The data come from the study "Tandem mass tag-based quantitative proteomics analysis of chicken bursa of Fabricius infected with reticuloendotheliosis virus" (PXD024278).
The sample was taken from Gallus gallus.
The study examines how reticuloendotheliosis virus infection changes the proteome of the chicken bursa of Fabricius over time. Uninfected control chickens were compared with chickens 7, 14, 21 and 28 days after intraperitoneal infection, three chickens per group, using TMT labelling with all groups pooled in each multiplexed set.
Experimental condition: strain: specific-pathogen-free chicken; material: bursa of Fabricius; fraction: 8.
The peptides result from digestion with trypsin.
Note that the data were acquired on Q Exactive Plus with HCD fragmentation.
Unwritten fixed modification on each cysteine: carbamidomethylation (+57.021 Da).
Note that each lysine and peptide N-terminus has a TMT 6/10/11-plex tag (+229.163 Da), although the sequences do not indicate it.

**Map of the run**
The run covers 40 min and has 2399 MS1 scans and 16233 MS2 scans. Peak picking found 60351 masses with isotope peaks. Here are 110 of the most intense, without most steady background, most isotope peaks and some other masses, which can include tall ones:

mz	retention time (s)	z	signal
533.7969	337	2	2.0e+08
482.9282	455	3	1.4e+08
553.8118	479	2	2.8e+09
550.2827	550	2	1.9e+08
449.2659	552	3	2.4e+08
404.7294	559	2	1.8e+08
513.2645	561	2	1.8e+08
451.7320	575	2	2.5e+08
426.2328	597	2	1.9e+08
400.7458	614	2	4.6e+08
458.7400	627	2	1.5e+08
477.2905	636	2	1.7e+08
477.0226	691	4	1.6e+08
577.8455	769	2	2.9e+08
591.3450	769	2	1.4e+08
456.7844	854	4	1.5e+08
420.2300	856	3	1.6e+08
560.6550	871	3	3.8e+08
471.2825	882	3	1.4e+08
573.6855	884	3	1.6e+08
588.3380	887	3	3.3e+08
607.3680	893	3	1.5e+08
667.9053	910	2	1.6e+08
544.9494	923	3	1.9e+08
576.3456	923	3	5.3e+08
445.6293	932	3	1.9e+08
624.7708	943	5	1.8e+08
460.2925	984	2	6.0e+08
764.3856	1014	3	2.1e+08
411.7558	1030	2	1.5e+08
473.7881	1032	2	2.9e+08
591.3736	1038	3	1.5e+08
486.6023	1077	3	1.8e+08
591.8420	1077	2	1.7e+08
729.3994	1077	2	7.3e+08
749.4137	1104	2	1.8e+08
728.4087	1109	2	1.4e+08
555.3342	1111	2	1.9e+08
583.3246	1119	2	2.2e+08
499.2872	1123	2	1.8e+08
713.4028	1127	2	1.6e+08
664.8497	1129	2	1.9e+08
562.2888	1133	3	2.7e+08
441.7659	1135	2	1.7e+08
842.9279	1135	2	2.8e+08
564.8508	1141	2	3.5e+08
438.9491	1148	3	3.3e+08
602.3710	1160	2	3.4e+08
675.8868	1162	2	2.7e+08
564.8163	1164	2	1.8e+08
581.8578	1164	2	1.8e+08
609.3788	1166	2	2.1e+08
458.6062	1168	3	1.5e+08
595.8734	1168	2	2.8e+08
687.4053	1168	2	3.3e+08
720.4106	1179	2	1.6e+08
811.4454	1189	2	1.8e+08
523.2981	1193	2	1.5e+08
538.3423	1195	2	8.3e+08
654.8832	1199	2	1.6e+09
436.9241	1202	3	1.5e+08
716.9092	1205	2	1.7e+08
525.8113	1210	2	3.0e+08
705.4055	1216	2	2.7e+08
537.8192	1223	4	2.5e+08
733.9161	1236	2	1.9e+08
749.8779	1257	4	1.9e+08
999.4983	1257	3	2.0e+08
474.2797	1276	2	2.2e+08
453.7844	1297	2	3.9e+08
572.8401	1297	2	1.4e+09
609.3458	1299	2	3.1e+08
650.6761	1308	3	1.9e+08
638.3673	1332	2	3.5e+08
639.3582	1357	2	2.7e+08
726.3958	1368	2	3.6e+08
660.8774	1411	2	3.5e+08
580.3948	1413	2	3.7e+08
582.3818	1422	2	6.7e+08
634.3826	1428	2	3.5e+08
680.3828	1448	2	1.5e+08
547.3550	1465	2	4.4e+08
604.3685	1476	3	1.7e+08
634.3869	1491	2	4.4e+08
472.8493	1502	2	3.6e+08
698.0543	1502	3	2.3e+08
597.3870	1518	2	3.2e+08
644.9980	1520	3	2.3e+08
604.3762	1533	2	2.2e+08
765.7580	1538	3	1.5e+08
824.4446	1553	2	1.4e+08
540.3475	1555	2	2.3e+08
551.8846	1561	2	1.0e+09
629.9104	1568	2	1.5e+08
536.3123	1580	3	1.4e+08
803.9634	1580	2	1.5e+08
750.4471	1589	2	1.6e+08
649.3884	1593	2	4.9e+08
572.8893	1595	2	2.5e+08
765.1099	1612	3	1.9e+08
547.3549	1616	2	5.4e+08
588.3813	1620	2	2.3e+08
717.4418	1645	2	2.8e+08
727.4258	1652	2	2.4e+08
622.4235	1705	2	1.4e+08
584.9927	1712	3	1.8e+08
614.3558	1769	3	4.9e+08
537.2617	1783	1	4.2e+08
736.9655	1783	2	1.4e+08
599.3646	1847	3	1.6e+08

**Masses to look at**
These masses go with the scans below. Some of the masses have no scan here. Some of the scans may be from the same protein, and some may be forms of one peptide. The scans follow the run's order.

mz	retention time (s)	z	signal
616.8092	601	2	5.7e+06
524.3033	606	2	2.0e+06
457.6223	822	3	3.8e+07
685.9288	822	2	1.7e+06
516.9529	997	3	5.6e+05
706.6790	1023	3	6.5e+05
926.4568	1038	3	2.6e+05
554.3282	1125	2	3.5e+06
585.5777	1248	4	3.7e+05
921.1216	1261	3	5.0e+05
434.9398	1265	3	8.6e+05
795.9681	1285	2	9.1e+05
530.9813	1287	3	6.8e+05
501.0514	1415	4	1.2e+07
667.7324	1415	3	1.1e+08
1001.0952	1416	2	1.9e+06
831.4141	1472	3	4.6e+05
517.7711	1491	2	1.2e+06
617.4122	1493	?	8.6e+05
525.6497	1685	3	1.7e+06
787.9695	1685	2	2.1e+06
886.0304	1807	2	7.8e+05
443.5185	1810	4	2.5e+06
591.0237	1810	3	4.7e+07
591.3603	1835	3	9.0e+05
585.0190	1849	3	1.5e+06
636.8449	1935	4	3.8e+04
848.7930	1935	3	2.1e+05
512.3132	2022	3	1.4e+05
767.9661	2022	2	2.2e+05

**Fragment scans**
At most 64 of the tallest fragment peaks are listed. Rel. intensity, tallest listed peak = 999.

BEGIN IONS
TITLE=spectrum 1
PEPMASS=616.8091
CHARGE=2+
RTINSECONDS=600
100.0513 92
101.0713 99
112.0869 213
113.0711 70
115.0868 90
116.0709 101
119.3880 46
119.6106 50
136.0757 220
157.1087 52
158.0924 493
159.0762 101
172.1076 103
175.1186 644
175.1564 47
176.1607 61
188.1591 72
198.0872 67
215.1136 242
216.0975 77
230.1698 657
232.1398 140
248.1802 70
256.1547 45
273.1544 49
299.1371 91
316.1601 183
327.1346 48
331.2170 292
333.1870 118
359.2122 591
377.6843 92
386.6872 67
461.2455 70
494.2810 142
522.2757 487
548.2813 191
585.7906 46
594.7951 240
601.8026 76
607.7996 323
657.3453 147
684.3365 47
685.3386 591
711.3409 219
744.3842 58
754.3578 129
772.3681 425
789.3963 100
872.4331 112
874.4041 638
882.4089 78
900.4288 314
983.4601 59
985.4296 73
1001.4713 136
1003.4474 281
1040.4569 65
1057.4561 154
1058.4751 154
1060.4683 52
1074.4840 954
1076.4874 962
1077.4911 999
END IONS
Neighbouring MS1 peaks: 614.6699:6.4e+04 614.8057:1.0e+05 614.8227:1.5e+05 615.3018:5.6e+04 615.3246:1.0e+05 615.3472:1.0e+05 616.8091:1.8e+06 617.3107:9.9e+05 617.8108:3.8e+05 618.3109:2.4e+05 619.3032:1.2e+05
Assigned peaks:
mz,ion
175.1186,y1 +R
232.1398,y2 +G
333.1870,y3 +T
461.2455,y4 +Q
548.2813,y5 +S
711.3409,y6 +Y
874.4041,y7 +Y
359.2122,b1 +E
522.2757,b2 +Y
685.3386,b3 +Y
772.3681,b4 +S
900.4288,b5 +Q
1001.4713,b6 +T
157.1087,y1-18
158.0924,y1-17
215.1136,y2-17
316.1601,y3-17
754.3578,b4-18
983.4601,b6-18
331.2170,a1
494.2810,a2
657.3453,a3
872.4331,a5
607.7996,parent-18^2
159.0762,TG internal
198.0872,SQ-18 internal
216.0975,SQ internal
299.1371,YY-28 internal
327.1346,YY internal
101.0713,immonium Q
112.0869,immonium R-17
136.0757,immonium Y
230.1698,cleaved tag
Hits:
1) EYYSQTGR [99%]

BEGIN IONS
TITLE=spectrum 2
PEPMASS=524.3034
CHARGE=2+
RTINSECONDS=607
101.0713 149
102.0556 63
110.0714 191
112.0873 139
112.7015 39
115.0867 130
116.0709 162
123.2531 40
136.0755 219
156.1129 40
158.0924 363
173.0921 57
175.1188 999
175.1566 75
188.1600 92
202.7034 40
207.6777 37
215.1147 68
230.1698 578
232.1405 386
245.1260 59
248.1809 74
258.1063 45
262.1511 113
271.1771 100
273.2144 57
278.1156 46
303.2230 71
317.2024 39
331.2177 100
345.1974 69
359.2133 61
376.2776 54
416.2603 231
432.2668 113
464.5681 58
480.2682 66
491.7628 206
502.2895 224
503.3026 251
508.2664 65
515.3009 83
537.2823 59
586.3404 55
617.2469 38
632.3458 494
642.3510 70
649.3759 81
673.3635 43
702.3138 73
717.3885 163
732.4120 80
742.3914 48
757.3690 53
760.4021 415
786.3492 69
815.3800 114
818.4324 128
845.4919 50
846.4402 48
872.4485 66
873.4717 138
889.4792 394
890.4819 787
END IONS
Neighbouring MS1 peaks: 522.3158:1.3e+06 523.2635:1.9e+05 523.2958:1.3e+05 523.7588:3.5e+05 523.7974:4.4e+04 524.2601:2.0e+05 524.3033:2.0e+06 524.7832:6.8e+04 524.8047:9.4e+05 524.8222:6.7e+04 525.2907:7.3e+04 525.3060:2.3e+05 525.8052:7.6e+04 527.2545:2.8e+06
Assigned peaks:
mz,ion
175.1188,y1 +R
416.2603,y3 +QL
717.3885,y6 +TAE
331.2177,b1 +T
432.2668,b2 +T
503.3026,b3 +A
632.3458,b4 +E
760.4021,b5 +Q
158.0924,y1-17
271.1771,y2-17
742.3914,b5-18
303.2230,a1
732.4120,a5
515.3009,parent-18^2
101.0713,immonium Q
102.0556,immonium E
112.0873,immonium R-17
230.1698,cleaved tag
Hits:
1) TTAEQLR [60%]

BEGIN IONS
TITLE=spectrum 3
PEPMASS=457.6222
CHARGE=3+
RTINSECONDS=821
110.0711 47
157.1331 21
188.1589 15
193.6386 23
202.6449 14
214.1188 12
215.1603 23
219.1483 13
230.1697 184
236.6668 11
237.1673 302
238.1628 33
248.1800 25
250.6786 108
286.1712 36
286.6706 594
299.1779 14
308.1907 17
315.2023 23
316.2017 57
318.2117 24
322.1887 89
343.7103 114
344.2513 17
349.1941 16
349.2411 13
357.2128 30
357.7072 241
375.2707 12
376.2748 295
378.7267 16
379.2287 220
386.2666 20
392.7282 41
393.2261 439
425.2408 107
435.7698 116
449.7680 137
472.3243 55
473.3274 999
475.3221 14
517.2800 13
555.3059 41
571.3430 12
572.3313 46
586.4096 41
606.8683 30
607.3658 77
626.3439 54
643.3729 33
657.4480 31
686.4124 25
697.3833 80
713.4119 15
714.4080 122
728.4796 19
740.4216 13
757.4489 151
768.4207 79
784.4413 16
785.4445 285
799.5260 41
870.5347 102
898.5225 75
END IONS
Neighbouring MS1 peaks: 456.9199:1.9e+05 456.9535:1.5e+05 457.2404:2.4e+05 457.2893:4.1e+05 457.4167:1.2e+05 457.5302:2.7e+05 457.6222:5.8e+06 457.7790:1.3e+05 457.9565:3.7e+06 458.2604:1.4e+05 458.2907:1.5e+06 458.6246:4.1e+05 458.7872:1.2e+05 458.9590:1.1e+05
Assigned peaks:
mz,ion
376.2748,y1 +K
473.3274,y2 +P
237.1673,y2^2
586.4096,y3 +L
657.4480,y4 +A
728.4796,y5 +A
799.5260,y6 +A
386.2666,b1 +R
193.6386,b1^2
572.3313,b3 +AD
286.6706,b3^2
643.3729,b4 +A
322.1887,b4^2
714.4080,b5 +A
357.7072,b5^2
785.4445,b6 +A
393.2261,b6^2
898.5225,b7 +L
449.7680,b7^2
555.3059,b3-17
626.3439,b4-17
697.3833,b5-17
349.1941,b5-17^2
768.4207,b6-17
686.4124,a5
757.4489,a6
870.5347,a7
214.1188,AAA internal
230.1697,cleaved tag
Hits:
1) RADAAALPK [99%]

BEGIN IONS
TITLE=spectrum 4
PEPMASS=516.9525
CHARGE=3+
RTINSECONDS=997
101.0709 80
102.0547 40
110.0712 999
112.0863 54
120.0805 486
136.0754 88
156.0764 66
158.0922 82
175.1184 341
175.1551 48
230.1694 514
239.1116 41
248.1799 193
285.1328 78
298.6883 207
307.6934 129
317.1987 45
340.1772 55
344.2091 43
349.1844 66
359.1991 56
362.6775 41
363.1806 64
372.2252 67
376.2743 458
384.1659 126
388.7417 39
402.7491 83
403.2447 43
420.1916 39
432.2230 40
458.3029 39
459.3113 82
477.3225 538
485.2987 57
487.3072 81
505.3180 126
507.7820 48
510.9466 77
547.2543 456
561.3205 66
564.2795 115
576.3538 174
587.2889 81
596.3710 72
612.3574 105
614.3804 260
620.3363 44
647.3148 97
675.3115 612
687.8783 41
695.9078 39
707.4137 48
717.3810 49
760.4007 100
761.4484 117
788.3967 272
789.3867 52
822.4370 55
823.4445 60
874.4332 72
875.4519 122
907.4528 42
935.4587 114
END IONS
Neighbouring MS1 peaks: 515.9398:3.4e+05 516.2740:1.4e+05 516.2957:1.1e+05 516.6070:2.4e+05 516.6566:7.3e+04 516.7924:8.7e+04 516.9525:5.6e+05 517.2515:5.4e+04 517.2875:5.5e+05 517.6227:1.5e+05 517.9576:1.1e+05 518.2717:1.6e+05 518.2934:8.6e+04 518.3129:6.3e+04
Assigned peaks:
mz,ion
376.2743,y1 +K
477.3225,y2 +T
614.3804,y3 +H
307.6934,y3^2
761.4484,y4 +F
432.2230,b2 +DS
547.2543,b3 +D
675.3115,b4 +Q
788.3967,b5 +I
935.4587,b6 +F
587.2889,b8^2 +HT
459.3113,y2-18
596.3710,y3-18
298.6883,y3-18^2
372.2252,y4-18^2
317.1987,a1
647.3148,a4
760.4007,a5
510.9466,parent-18^3
239.1116,HT internal
285.1328,FH internal
101.0709,immonium Q
110.0712,immonium H
120.0805,immonium F
230.1694,cleaved tag
Hits:
1) DSDQIFHTK [98%]

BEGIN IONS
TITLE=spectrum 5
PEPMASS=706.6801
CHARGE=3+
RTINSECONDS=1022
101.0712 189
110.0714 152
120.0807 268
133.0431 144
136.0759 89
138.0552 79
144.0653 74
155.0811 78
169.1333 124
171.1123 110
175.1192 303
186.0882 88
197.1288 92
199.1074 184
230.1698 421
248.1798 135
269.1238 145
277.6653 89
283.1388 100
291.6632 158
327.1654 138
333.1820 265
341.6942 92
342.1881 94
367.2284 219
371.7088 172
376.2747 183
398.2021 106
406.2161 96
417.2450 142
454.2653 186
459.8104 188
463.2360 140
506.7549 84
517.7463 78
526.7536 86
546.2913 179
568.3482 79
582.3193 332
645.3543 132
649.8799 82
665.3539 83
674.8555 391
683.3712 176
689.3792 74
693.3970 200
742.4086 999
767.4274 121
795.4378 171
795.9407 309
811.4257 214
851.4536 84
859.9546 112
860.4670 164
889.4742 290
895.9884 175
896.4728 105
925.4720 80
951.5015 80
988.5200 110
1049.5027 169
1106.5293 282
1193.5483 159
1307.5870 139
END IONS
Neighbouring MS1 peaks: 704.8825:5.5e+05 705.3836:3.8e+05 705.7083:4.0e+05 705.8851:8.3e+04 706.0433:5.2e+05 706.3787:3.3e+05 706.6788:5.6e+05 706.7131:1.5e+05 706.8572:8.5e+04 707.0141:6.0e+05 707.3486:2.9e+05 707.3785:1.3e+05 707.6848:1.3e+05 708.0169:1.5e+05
Assigned peaks:
mz,ion
175.1192,y1 +R
417.2450,y3 +LE
546.2913,y4 +E
645.3543,y5 +V
742.4086,y6 +P
371.7088,y6^2
889.4742,y7 +F
1049.5027,y8 +C
1106.5293,y9 +G
1193.5483,y10 +S
1307.5870,y11 +N
367.2284,b1 +H
454.2653,b2 +S
582.3193,b3 +Q
291.6632,b3^2
683.3712,b4 +T
342.1881,b4^2
811.4257,b5 +Q
406.2161,b5^2
925.4720,b6 +N
463.2360,b6^2
506.7549,b7^2 +S
665.3539,b4-18
333.1820,b4-18^2
526.7536,b8-17^2
169.1333,PV-28 internal
197.1288,PV internal
101.0712,immonium Q
110.0714,immonium H
120.0807,immonium F
133.0431,immonium C(cam)
230.1698,cleaved tag
Hits:
1) HSQTQNSGCFPVELER [99%]

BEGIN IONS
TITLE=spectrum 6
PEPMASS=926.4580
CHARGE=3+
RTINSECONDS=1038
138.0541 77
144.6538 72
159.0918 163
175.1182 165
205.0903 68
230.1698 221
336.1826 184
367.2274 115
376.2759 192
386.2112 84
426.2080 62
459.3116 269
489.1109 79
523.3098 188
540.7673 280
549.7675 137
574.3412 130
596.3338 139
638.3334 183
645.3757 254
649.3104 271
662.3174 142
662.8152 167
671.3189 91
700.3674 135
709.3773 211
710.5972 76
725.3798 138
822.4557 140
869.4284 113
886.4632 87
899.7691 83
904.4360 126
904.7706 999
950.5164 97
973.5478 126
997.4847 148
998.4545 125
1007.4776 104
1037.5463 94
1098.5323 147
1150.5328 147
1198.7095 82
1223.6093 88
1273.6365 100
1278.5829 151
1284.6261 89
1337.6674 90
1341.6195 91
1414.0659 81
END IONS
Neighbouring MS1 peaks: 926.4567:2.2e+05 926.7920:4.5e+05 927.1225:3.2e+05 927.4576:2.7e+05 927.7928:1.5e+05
Assigned peaks:
mz,ion
376.2759,y1 +K
523.3098,y2 +M(ox)
638.3334,y3 +D
709.3773,y4 +A
822.4557,y5 +L
950.5164,y7 +GA
1037.5463,y8 +S
1223.6093,y10 +GE
1337.6674,y11 +N
367.2274,b1 +H
596.3338,b3 +TQ
725.3798,b4 +E
869.4284,b6 +GS
997.4847,b7 +Q
1098.5323,b8 +T
549.7675,b8^2
1284.6261,b9 +W
1341.6195,b10 +G
671.3189,b10^2
459.3116,y2-64
574.3412,y3-64
645.3757,y4-64
973.5478,y8-64
426.2080,b6-18^2
540.7673,b8-18^2
662.3174,b10-18^2
662.8152,b10-17^2
159.0918,immonium W
230.1698,cleaved tag
Hits:
1) HTQEGSQTWGVNGESGALADM(ox)K [99%]

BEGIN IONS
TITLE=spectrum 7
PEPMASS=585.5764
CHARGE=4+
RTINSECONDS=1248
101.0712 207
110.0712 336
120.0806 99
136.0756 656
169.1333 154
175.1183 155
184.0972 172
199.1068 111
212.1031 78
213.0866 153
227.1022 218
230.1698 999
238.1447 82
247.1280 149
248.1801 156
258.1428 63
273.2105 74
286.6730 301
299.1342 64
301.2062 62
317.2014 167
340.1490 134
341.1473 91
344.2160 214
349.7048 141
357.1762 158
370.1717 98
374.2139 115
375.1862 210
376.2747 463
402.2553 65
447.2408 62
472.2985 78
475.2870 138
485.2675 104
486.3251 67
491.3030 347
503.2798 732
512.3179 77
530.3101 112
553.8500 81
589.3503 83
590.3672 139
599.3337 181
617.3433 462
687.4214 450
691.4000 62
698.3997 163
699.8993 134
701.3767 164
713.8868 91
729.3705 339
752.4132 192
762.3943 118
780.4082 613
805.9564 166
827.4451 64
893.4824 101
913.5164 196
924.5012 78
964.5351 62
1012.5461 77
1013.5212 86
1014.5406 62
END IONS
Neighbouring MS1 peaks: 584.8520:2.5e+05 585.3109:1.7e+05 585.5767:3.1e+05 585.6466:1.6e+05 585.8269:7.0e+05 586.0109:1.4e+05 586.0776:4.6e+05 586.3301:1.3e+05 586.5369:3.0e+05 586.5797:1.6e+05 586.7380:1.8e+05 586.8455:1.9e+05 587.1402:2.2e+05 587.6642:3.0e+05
Assigned peaks:
mz,ion
376.2747,y1 +K
491.3030,y2 +D
590.3672,y3 +V
687.4214,y4 +P
344.2160,y4^2
913.5164,y6 +PE
805.9564,y10^2
317.2014,b1 +S
503.2798,b2 +W
729.3705,b4 +PE
713.8868,b8^2
691.4000,y8-17^2
485.2675,b2-18
475.2870,a2
701.3767,a4
341.1473,PDQ internal
698.3997,PDQK internal
924.5012,PEPDQK internal
101.0712,immonium Q
230.1698,cleaved tag
Hits:
1) SWPEPDQKPEPVDK [99%]

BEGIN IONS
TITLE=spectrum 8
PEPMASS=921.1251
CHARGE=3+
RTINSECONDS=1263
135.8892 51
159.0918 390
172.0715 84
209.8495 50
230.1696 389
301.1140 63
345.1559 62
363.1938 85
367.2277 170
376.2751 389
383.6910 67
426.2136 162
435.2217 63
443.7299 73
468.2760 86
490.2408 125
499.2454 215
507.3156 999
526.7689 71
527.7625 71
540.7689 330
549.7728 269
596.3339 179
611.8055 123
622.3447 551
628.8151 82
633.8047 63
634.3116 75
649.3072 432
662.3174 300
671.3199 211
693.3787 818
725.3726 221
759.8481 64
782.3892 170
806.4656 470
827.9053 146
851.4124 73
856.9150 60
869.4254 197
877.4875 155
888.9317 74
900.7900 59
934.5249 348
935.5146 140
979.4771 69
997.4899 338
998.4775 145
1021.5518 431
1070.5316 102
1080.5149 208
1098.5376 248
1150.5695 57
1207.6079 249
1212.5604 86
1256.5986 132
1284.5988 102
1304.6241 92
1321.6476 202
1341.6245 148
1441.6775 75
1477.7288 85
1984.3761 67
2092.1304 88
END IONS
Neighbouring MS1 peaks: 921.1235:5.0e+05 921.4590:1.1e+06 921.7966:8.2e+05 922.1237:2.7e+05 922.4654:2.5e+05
Relative to scan 6, this peptide measures about 16.00 Da lighter. The peaks in common include scan 6's b6, b7, b8, b8^2, b9, b10, b10^2 and y1. Moved by the same mass: scan 6's y2 to 507.3156, y3 to 622.3447, y4 to 693.3787, y5 to 806.4656, y7 to 934.5249.
Assigned peaks:
mz,ion
376.2751,y1 +K
507.3156,y2 +M
622.3447,y3 +D
693.3787,y4 +A
806.4656,y5 +L
877.4875,y6 +A
934.5249,y7 +G
1021.5518,y8 +S
1207.6079,y10 +GE
1321.6476,y11 +N
1477.7288,y13 +GV
367.2277,b1 +H
468.2760,b2 +T
596.3339,b3 +Q
725.3726,b4 +E
363.1938,b4^2
782.3892,b5 +G
869.4254,b6 +S
435.2217,b6^2
997.4899,b7 +Q
499.2454,b7^2
1098.5376,b8 +T
549.7728,b8^2
1284.5988,b9 +W
1341.6245,b10 +G
671.3199,b10^2
1070.5316,b19^2
1304.6241,y11-17
851.4124,b6-18
426.2136,b6-18^2
979.4771,b7-18
490.2408,b7-18^2
1080.5149,b8-18
540.7689,b8-18^2
633.8047,b9-18^2
662.3174,b10-18^2
172.0715,NG internal
301.1140,NGE internal
345.1559,TWG internal
159.0918,immonium W
230.1696,cleaved tag
634.3116,b9-18^2 iso1
Hits:
1) HTQEGSQTWGVNGESGALADMK [99%]

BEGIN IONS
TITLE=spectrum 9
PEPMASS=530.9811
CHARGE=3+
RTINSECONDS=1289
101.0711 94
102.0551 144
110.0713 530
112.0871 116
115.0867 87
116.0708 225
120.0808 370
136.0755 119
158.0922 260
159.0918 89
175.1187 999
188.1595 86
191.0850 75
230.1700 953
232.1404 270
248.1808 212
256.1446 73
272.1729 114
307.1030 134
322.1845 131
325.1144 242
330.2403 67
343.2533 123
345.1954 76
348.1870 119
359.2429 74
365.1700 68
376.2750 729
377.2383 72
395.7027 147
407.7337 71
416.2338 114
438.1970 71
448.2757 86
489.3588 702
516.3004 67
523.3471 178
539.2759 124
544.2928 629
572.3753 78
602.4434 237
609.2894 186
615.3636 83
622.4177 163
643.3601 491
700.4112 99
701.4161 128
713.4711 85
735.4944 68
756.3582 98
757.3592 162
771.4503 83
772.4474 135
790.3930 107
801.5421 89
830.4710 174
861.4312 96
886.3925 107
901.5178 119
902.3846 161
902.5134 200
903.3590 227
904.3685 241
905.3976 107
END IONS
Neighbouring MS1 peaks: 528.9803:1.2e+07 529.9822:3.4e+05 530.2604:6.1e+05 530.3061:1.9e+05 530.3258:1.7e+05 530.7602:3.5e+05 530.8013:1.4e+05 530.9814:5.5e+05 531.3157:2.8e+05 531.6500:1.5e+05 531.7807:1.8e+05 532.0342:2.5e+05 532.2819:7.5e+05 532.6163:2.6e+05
Assigned peaks:
mz,ion
376.2750,y1 +K
489.3588,y2 +L
602.4434,y3 +I
801.5421,y5 +AQ
345.1954,b1 +D
416.2338,b2 +A
544.2928,b3 +Q
643.3601,b4 +V
790.3930,b5 +M(ox)
861.4312,b6 +A
713.4711,y4-17
615.3636,y9-17^2
516.3004,a3
101.0711,immonium Q
230.1700,cleaved tag
Hits:
1) DAQVM(ox)AQILK [99%]

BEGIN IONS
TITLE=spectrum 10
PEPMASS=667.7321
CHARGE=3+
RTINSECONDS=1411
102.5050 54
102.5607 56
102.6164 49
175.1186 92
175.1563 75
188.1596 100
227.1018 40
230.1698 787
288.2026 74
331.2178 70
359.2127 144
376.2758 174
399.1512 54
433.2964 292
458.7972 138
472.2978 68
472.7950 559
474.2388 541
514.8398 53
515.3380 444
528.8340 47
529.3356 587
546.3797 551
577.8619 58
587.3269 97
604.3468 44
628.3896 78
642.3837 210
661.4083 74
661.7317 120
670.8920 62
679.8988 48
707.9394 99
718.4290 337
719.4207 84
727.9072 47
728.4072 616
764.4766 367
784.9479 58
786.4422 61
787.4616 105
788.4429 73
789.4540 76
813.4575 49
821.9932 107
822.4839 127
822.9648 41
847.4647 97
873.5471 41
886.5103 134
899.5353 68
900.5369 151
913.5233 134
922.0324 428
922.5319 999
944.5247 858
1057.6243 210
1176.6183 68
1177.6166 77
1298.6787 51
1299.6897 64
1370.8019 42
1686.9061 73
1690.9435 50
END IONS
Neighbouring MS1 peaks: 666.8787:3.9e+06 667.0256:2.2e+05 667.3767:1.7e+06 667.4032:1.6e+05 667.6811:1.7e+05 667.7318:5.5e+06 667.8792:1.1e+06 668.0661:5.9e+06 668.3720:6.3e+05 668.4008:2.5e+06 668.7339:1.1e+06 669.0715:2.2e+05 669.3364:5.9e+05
Assigned peaks:
mz,ion
376.2758,y1 +K
433.2964,y2 +G
546.3797,y3 +L
661.4083,y4 +D
718.4290,y5 +G
847.4647,y6 +E
944.5247,y7 +P
707.9394,y9^2 +KL
764.4766,y10^2 +L
821.9932,y11^2 +D
359.2127,b1 +E
474.2388,b2 +D
587.3269,b3 +L
472.7950,b4^2 +K
529.3356,b5^2 +L
577.8619,b6^2 +P
642.3837,b7^2 +E
670.8920,b8^2 +G
728.4072,b9^2 +D
784.9479,b10^2 +L
813.4575,b11^2 +G
331.2178,a1
661.7317,parent-18^3
227.1018,PE internal
399.1512,PEGD internal
230.1698,cleaved tag
Hits:
1) EDLKLPEGDLGK [99%]

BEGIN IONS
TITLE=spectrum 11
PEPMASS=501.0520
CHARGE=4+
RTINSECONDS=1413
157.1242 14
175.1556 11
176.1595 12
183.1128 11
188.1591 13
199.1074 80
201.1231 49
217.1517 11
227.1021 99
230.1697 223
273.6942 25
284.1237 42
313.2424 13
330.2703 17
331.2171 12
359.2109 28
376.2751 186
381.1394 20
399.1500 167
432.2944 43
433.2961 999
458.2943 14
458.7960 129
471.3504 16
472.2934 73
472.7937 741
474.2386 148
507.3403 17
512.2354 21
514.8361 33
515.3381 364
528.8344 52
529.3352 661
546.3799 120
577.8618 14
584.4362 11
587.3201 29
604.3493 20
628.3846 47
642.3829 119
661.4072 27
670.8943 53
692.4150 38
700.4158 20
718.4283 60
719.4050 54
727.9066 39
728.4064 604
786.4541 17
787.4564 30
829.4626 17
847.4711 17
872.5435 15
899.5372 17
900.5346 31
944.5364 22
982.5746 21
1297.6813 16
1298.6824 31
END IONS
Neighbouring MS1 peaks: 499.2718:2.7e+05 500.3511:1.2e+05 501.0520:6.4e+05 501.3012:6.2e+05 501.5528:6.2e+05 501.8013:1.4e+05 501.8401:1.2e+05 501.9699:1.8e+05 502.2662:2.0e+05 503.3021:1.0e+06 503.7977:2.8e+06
Same neutral mass as scan 10, in a different charge state and at about the same time. Shared peaks include that scan's b8^2, b9^2, y1, y2, y3, y4, y5 and y6.
Assigned peaks:
mz,ion
376.2751,y1 +K
433.2961,y2 +G
217.1517,y2^2
546.3799,y3 +L
273.6942,y3^2
661.4072,y4 +D
718.4283,y5 +G
847.4711,y6 +E
472.2934,y9^3 +KLP
359.2109,b1 +E
474.2386,b2 +D
587.3201,b3 +L
472.7937,b4^2 +K
529.3352,b5^2 +L
577.8618,b6^2 +P
642.3829,b7^2 +E
670.8943,b8^2 +G
728.4064,b9^2 +D
700.4158,y5-18
829.4626,y6-18
719.4050,b9-18^2
331.2171,a1
199.1074,PE-28 internal
227.1021,PE internal
284.1237,PEG internal
399.1500,PEGD internal
471.3504,LK internal
512.2354,PEGDL internal
584.4362,LKL internal
230.1697,cleaved tag
Hits:
1) EDLKLPEGDLGK [99%]

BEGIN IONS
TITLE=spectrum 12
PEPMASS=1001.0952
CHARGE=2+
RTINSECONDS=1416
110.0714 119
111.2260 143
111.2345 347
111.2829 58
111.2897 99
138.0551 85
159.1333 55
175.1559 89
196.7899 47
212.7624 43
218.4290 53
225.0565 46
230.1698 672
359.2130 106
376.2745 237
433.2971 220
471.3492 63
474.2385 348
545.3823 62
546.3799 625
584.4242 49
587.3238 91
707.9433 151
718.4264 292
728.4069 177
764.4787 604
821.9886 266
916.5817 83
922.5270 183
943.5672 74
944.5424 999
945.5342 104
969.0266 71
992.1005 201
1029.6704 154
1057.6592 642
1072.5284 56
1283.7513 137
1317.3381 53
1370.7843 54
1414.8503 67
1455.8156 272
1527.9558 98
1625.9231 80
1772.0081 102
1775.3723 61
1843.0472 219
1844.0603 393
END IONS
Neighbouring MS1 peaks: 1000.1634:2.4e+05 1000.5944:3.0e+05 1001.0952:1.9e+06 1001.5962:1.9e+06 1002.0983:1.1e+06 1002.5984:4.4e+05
Same neutral mass as scan 10, in a different charge state and at about the same time. Recurring here: scan 10's y1, y2, y3, y5, y7, y9^2, y10^2 and y11^2.
Assigned peaks:
mz,ion
376.2745,y1 +K
433.2971,y2 +G
546.3799,y3 +L
718.4264,y5 +GD
944.5424,y7 +PE
1414.8503,y9 +KL
707.9433,y9^2
1527.9558,y10 +L
764.4787,y10^2
821.9886,y11^2 +D
359.2130,b1 +E
474.2385,b2 +D
587.3238,b3 +L
1057.6592,b5 +KL
1283.7513,b7 +PE
1455.8156,b9 +GD
728.4069,b9^2
1625.9231,b11 +LG
1029.6704,a5
992.1005,parent-18^2
471.3492,LK internal
230.1698,cleaved tag
Hits:
1) EDLKLPEGDLGK [99%]

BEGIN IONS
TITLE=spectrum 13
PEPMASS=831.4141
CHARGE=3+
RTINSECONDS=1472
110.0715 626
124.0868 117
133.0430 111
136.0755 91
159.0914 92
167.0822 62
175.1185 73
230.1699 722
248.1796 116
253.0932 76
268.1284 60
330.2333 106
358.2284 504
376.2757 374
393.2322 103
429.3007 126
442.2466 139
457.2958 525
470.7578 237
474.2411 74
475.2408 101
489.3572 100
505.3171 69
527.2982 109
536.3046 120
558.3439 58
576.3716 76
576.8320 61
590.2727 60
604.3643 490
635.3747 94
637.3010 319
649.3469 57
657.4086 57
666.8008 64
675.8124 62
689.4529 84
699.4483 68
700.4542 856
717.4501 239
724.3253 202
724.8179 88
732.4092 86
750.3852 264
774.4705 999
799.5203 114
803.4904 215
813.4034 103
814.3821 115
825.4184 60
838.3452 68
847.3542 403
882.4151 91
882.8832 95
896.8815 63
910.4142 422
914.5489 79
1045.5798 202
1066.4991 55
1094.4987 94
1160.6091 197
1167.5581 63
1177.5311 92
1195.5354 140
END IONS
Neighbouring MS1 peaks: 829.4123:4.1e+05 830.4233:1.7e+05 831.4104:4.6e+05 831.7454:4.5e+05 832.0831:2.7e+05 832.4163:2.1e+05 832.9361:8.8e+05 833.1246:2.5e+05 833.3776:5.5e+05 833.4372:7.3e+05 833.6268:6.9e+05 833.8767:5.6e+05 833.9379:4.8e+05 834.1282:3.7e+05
Assigned peaks:
mz,ion
376.2757,y1 +K
489.3572,y2 +I
700.4542,y4 +PN
799.5203,y5 +V
914.5489,y6 +D
1045.5798,y7 +M
1160.6091,y8 +N(deam)
649.3469,y9^2 +H
393.2322,b1 +Y
637.3010,b3 +ED
750.3852,b4 +I
910.4142,b5 +C
1094.4987,b7 +PS
1195.5354,b8 +T
666.8008,b9^2 +H
724.3253,b10^2 +N(deam)
847.3542,b12^2 +MD
896.8815,b13^2 +V
1177.5311,b8-18
838.3452,b12-18^2
882.4151,a5
1066.4991,a7
1167.5581,a8
253.0932,HN(deam) internal
110.0715,immonium H
133.0430,immonium C(cam)
136.0755,immonium Y
230.1699,cleaved tag
Hits:
1) YEDICPSTHN(deam)MDVPNIK [99%]

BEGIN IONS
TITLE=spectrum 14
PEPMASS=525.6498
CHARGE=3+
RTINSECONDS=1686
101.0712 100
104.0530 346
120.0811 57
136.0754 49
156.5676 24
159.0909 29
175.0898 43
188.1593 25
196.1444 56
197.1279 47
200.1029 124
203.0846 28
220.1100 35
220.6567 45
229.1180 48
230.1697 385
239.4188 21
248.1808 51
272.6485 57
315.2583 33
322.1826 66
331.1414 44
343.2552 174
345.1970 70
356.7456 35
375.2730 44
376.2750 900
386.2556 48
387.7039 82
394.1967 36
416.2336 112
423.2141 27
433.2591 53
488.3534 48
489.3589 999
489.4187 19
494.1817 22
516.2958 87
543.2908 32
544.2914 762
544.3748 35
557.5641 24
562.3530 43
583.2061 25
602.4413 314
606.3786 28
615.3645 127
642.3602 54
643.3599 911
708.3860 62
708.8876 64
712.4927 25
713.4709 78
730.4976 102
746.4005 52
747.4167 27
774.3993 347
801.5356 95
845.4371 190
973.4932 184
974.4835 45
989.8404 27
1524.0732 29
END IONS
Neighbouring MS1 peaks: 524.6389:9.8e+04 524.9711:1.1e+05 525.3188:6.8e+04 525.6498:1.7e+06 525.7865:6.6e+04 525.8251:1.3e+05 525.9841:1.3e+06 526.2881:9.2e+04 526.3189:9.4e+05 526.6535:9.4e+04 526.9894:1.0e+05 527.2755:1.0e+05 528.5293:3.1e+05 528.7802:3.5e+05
Against scan 9, this peptide measures about 15.99 Da lighter. Recurring here: that scan's b1, b2, b3, b4, y1, y2, y3 and y5. Moved by the same mass: scan 9's b5 to 774.3993, b6 to 845.4371.
Assigned peaks:
mz,ion
376.2750,y1 +K
489.3589,y2 +L
602.4413,y3 +I
730.4976,y4 +Q
801.5356,y5 +A
345.1970,b1 +D
416.2336,b2 +A
544.2914,b3 +Q
643.3599,b4 +V
774.3993,b5 +M
845.4371,b6 +A
973.4932,b7 +Q
712.4927,y4-18
713.4709,y4-17
516.2958,a3
615.3645,a4
746.4005,a5
175.0898,MA-28 internal
200.1029,AQ internal
203.0846,MA internal
331.1414,MAQ internal
101.0712,immonium Q
104.0530,immonium M
230.1697,cleaved tag
Hits:
1) DAQVMAQILK [99%]

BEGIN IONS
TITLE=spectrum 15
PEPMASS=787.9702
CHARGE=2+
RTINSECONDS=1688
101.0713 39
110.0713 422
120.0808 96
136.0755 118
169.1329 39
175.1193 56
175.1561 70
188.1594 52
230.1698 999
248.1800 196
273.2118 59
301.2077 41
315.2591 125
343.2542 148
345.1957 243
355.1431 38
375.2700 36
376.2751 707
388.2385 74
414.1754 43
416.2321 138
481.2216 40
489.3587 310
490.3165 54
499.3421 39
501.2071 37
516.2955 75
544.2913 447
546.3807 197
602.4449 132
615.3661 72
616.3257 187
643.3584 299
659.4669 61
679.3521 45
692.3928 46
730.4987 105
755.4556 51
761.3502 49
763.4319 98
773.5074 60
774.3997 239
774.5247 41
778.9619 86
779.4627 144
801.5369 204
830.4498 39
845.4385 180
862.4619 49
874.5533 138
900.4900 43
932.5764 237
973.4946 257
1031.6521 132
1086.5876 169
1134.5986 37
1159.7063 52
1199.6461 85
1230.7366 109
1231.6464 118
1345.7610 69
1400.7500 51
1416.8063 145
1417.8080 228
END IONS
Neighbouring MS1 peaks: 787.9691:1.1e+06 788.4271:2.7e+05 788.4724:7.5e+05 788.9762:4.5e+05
Same neutral mass as scan 14, in a different charge state and at about the same time. The peaks in common include that scan's b5, b6, b7, y1, y2, y3, y4 and y5.
Assigned peaks:
mz,ion
376.2751,y1 +K
489.3587,y2 +L
602.4449,y3 +I
730.4987,y4 +Q
801.5369,y5 +A
932.5764,y6 +M
1031.6521,y7 +V
1159.7063,y8 +Q
1230.7366,y9 +A
345.1957,b1 +D
416.2321,b2 +A
544.2913,b3 +Q
643.3584,b4 +V
774.3997,b5 +M
845.4385,b6 +A
973.4946,b7 +Q
1086.5876,b8 +I
388.2385,a2
516.2955,a3
615.3661,a4
778.9619,parent-18^2
779.4627,parent-17^2
101.0713,immonium Q
230.1698,cleaved tag
Hits:
1) DAQVMAQILK [99%]

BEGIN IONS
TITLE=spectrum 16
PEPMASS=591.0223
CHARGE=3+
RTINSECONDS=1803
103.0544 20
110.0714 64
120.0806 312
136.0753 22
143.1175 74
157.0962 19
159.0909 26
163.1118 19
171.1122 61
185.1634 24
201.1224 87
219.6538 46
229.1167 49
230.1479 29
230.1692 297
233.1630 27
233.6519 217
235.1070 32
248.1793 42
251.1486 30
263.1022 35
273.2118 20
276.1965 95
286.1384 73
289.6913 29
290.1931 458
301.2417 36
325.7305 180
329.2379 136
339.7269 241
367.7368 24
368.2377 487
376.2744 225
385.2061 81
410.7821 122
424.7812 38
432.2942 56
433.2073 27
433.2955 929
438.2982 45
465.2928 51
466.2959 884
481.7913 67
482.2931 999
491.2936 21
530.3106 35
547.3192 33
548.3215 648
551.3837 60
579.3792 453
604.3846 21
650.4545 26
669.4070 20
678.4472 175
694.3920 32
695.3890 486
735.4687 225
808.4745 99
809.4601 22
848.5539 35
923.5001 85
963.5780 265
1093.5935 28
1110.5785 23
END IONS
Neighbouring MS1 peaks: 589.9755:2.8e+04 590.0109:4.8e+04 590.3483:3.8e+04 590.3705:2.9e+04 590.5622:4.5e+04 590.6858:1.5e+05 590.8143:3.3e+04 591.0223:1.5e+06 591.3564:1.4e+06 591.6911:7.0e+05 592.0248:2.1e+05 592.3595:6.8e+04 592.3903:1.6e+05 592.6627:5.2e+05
Assigned peaks:
mz,ion
376.2744,y1 +K
433.2955,y2 +G
548.3215,y3 +N(deam)
695.3890,y4 +F
808.4745,y5 +I
923.5001,y6 +D
329.2379,b1 +V
466.2959,b2 +H
233.6519,b2^2
579.3792,b3 +L
290.1931,b3^2
678.4472,b4 +V
339.7269,b4^2
735.4687,b5 +G
368.2377,b5^2
848.5539,b6 +I
424.7812,b6^2
963.5780,b7 +D
482.2931,b7^2
530.3106,y3-18
301.2417,a1
438.2982,a2
551.3837,a3
650.4545,a4
143.1175,GI-28 internal
157.0962,VG internal
171.1122,GI internal
201.1224,ID-28 internal
229.1167,ID internal
235.1070,FN(deam)-28 internal
251.1486,HL internal
263.1022,FN(deam) internal
286.1384,GID internal
385.2061,VGID internal
433.2073,IFN(deam)G internal
110.0714,immonium H
120.0806,immonium F
230.1692,cleaved tag
Hits:
1) VHLVGIDIFN(deam)GK [99%]

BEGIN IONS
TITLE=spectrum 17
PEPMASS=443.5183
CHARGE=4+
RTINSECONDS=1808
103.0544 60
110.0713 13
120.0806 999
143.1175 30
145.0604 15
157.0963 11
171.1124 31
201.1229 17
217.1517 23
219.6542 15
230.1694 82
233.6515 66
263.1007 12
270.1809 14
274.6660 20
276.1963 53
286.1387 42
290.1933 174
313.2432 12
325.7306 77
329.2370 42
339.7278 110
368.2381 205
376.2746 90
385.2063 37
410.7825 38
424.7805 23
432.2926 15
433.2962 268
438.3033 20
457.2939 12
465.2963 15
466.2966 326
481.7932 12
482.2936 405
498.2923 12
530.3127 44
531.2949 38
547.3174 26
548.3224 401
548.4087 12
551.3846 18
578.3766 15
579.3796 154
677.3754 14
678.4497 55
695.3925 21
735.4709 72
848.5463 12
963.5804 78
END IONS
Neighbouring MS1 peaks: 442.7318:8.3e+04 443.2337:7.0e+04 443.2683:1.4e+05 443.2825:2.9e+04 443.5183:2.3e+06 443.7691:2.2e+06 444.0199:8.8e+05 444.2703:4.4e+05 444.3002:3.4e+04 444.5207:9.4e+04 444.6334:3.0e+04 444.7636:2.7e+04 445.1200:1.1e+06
The same neutral mass as scan 16, in a different charge state and at about the same time. The peaks in common include that scan's b6, b6^2, b7, b7^2, y1, y2, y3 and y4.
Assigned peaks:
mz,ion
376.2746,y1 +K
433.2962,y2 +G
217.1517,y2^2
548.3224,y3 +N(deam)
274.6660,y3^2
695.3925,y4 +F
329.2370,b1 +V
466.2966,b2 +H
233.6515,b2^2
579.3796,b3 +L
290.1933,b3^2
678.4497,b4 +V
339.7278,b4^2
735.4709,b5 +G
368.2381,b5^2
848.5463,b6 +I
424.7805,b6^2
963.5804,b7 +D
482.2936,b7^2
530.3127,y3-18
531.2949,y3-17
677.3754,y4-18
438.3033,a2
551.3846,a3
143.1175,GI-28 internal
157.0963,VG internal
171.1124,GI internal
263.1007,FN(deam) internal
270.1809,LVG internal
286.1387,GID internal
385.2063,VGID internal
110.0713,immonium H
120.0806,immonium F
230.1694,cleaved tag
Hits:
1) VHLVGIDIFN(deam)GK [99%]

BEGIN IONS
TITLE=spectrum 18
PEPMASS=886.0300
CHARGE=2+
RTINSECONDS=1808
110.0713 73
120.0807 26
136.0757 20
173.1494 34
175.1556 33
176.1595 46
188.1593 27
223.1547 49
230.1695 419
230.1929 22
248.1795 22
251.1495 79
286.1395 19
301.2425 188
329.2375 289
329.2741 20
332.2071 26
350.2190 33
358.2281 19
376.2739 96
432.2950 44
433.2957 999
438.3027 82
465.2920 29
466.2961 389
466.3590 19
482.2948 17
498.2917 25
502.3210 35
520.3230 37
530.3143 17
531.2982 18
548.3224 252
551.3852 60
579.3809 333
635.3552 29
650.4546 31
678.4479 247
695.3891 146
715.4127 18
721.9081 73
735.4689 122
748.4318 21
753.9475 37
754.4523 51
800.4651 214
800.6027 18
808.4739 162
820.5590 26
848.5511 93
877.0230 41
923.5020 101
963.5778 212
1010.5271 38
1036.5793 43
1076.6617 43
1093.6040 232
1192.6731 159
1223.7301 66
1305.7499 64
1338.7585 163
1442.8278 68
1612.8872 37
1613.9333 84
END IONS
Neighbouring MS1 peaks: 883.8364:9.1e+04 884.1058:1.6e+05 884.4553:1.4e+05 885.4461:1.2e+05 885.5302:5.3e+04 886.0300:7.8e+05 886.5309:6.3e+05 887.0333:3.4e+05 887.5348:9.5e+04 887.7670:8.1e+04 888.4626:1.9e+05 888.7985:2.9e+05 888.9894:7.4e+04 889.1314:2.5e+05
The same neutral mass as scan 16, in a different charge state and at about the same time. Shared peaks include scan 16's b7, b7^2, y1, y2, y3, y4, y5 and y6.
Assigned peaks:
mz,ion
376.2739,y1 +K
433.2957,y2 +G
548.3224,y3 +N(deam)
695.3891,y4 +F
808.4739,y5 +I
923.5020,y6 +D
1036.5793,y7 +I
1093.6040,y8 +G
1192.6731,y9 +V
1305.7499,y10 +L
1442.8278,y11 +H
721.9081,y11^2
329.2375,b1 +V
466.2961,b2 +H
579.3809,b3 +L
678.4479,b4 +V
735.4689,b5 +G
848.5511,b6 +I
963.5778,b7 +D
482.2948,b7^2
1076.6617,b8 +I
1223.7301,b9 +F
1338.7585,b10 +N(deam)
530.3143,y3-18
531.2982,y3-17
301.2425,a1
438.3027,a2
551.3852,a3
650.4546,a4
820.5590,a6
877.0230,parent-18^2
223.1547,HL-28 internal
251.1495,HL internal
286.1395,GID internal
350.2190,HLV internal
110.0713,immonium H
120.0807,immonium F
230.1695,cleaved tag
Hits:
1) VHLVGIDIFN(deam)GK [99%]

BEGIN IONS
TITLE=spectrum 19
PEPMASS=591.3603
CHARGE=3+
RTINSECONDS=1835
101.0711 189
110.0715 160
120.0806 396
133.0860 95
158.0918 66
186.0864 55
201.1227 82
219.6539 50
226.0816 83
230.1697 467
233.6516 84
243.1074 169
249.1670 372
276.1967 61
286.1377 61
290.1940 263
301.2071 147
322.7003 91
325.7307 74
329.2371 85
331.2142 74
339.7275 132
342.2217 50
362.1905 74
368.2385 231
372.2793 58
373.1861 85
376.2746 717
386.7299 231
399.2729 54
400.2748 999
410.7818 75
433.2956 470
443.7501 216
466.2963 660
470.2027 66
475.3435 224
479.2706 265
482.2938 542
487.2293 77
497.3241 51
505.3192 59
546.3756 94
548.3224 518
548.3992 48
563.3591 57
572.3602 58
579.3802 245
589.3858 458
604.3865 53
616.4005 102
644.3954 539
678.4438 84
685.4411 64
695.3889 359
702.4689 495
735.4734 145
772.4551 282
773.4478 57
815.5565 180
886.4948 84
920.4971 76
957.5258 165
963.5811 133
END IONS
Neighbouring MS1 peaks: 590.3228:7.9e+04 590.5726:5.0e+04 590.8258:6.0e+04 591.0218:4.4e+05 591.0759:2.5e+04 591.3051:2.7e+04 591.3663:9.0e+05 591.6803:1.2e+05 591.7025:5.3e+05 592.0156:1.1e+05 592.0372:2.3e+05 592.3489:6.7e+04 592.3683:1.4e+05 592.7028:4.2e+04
Assigned peaks:
mz,ion
376.2746,y1 +K
475.3435,y2 +V
589.3858,y3 +N
702.4689,y4 +L
815.5565,y5 +I
301.2071,b1 +A
400.2748,b2 +V
497.3241,b3 +P
644.3954,b4 +F
772.4551,b5 +Q
886.4948,b6 +N
957.5258,b7 +A
572.3602,y3-17
685.4411,y4-17
372.2793,a2
616.4005,a4
373.1861,PFQ internal
487.2293,PFQN internal
101.0711,immonium Q
120.0806,immonium F
230.1697,cleaved tag
Hits:
1) AVPFQNAILNVK [90%]

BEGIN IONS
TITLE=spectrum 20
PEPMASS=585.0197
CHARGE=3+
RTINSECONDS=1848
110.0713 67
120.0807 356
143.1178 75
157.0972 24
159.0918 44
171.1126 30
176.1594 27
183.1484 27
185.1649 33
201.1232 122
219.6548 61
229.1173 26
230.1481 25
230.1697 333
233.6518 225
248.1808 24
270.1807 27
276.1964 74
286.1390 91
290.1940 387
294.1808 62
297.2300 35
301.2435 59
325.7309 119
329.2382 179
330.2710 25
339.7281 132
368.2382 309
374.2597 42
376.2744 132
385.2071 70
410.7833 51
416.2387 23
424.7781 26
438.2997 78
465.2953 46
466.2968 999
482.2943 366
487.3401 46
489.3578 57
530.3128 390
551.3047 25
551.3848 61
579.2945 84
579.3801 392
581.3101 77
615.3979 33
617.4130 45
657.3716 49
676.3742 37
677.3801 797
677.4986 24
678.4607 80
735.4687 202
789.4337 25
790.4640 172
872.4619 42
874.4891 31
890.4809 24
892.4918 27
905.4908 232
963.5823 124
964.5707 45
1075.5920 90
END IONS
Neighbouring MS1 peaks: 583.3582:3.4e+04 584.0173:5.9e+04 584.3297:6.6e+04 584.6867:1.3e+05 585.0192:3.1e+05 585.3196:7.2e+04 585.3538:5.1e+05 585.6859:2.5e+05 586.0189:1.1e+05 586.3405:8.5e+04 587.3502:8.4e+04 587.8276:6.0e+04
Against scan 17, the neutral mass is about 18.01 Da lighter. Recurring here: scan 17's b3^2, b4^2, b5, b5^2, b6^2, b7, b7^2 and y1. Moved by the same mass: scan 17's y3 to 530.3128, y4 to 677.3801.
Assigned peaks:
mz,ion
376.2744,y1 +K
530.3128,y3 +N(-nh3)G
677.3801,y4 +F
790.4640,y5 +I
905.4908,y6 +D
1075.5920,y8 +GI
329.2382,b1 +V
466.2968,b2 +H
233.6518,b2^2
579.3801,b3 +L
290.1940,b3^2
339.7281,b4^2 +V
735.4687,b5 +G
368.2382,b5^2
424.7781,b6^2 +I
963.5823,b7 +D
482.2943,b7^2
301.2435,a1
438.2997,a2
551.3848,a3
143.1178,GI-28 internal
157.0972,VG internal
171.1126,GI internal
201.1232,ID-28 internal
229.1173,ID internal
270.1807,LVG internal
286.1390,GID internal
385.2071,VGID internal
110.0713,immonium H
120.0807,immonium F
230.1697,cleaved tag
Hits:
1) VHLVGIDIFN(-nh3)GK [75%]

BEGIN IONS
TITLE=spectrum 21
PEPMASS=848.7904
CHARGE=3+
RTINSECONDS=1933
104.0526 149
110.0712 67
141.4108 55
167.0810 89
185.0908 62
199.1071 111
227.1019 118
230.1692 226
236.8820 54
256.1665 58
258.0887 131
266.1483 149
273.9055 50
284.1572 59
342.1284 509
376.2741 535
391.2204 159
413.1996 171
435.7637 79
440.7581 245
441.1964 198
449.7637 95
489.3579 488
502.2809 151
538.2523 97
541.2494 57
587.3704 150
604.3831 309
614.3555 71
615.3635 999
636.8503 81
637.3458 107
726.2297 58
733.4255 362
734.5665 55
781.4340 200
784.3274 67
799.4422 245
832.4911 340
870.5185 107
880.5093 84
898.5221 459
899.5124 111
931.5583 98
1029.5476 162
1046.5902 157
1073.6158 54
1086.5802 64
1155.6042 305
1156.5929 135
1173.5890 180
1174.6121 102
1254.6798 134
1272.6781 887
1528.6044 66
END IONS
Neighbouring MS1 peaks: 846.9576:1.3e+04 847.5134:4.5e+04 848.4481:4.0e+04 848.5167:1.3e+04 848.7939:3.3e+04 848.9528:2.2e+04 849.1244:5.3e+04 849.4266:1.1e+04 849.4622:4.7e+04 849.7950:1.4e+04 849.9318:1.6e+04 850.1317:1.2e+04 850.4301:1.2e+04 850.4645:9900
Assigned peaks:
mz,ion
376.2741,y1 +K
489.3579,y2 +I
604.3831,y3 +D
733.4255,y4 +E
832.4911,y5 +V
931.5583,y6 +V
1046.5902,y7 +D
636.8503,y9^2 +PE
502.2809,b3 +GQS
615.3635,b4 +L
799.4422,b6 +PS
898.5221,b7 +V
1029.5476,b8 +M
1086.5802,b9 +G
1272.6781,b11 +SV
781.4340,b6-18
880.5093,b7-18
1155.6042,b10-18
1156.5929,b10-17
1254.6798,b11-18
587.3704,a4
870.5185,a7
167.0810,PS-18 internal
185.0908,PS internal
199.1071,PE-28 internal
227.1019,PE internal
266.1483,PSV-18 internal
284.1572,PSV internal
342.1284,PED internal
413.1996,SVPE internal
441.1964,VPED internal
104.0526,immonium M
230.1692,cleaved tag
Hits:
1) GQSLPSVMGSVPEDVVEDIK [99%]

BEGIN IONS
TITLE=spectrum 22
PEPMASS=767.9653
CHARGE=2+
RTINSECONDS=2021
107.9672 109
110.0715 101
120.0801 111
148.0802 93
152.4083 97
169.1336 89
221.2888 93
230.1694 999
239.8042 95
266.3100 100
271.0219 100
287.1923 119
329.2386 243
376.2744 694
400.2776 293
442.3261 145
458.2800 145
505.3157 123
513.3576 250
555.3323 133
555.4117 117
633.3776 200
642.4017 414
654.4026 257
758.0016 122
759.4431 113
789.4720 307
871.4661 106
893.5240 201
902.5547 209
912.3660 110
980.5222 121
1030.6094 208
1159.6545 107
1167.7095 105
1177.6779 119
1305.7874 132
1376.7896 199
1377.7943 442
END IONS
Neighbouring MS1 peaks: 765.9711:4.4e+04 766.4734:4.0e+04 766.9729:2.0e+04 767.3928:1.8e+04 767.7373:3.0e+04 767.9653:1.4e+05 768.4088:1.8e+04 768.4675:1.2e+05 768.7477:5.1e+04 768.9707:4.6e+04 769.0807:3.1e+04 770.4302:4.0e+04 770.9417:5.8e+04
Assigned peaks:
mz,ion
376.2744,y1 +K
505.3157,y2 +E
633.3776,y3 +Q
893.5240,y5 +FL
287.1923,b1 +G
400.2776,b2 +L
513.3576,b3 +L
642.4017,b4 +E
789.4720,b5 +F
902.5547,b6 +L
1030.6094,b7 +Q
1159.6545,b8 +E
759.4431,parent-17^2
120.0801,immonium F
230.1694,cleaved tag
Hits:
1) GLLEFLQEK [99%]

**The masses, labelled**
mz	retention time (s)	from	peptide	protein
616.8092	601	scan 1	EYYSQTGR	ACTR10
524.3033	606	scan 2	TTAEQLR (uncertain)	MAGI3, if the peptide is right
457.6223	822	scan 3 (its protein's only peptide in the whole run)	RADAAALPK	CWF21 domain-containing protein (A0A8V0X3G7) (rests on one peptide)
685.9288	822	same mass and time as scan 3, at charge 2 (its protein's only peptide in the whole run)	RADAAALPK	CWF21 domain-containing protein (A0A8V0X3G7) (rests on one peptide)
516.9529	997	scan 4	DSDQIFHTK	DHX34
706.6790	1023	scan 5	HSQTQNSGCFPVELER	MAGI3
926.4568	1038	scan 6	HTQEGSQTWGVNGESGALADM(ox)K	CCT3
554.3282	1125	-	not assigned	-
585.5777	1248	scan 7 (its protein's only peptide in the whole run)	SWPEPDQKPEPVDK	UBL7 (rests on one peptide)
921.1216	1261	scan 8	HTQEGSQTWGVNGESGALADMK	CCT3
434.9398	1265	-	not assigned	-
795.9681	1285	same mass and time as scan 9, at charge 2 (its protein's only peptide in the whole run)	DAQVM(ox)AQILK	TAF9 (rests on one peptide)
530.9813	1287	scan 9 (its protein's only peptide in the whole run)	DAQVM(ox)AQILK	TAF9 (rests on one peptide)
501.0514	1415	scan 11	EDLKLPEGDLGK	EIF5A2
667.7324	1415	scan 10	EDLKLPEGDLGK	EIF5A2
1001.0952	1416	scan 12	EDLKLPEGDLGK	EIF5A2
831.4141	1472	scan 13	YEDICPSTHN(deam)MDVPNIK	EIF5A2 (or a close relative)
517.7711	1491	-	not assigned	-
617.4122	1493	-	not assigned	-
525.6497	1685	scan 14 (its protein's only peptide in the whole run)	DAQVMAQILK	TAF9 (rests on one peptide)
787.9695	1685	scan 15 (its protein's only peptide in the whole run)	DAQVMAQILK	TAF9 (rests on one peptide)
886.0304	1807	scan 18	VHLVGIDIFN(deam)GK	EIF5A2
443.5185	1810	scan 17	VHLVGIDIFN(deam)GK	EIF5A2
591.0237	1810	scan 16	VHLVGIDIFN(deam)GK	EIF5A2
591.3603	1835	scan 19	AVPFQNAILNVK	-
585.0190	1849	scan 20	VHLVGIDIFN(-nh3)GK (uncertain)	EIF5A2, if the peptide is right
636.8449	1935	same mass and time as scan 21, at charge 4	GQSLPSVMGSVPEDVVEDIK	ACTR10
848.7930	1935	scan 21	GQSLPSVMGSVPEDVVEDIK	ACTR10
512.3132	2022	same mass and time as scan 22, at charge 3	GLLEFLQEK	DHX34
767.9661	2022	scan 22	GLLEFLQEK	DHX34

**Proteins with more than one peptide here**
- Scans 1 and 21: 2 peptides of Actin-related protein 10 (ACTR10, F1NG10). These scans cover residues 192-211 and 376-383 of its 417 residues.
- Scans 4 and 22: 2 peptides of RNA helicase (DHX34, A0A8V0XZB8). These scans cover residues 799-807 and 947-955 of its 1099 residues.
- Scans 10, 11, 12, 13, 16, 17 and 18: 3 peptides of Eukaryotic translation initiation factor 5A-2 (EIF5A2, Q07460). These scans cover residues 56-67, 69-85 and 110-121 of its 153 residues. 1 of the peptides could also come from a close relative. Scan 20 may belong here too.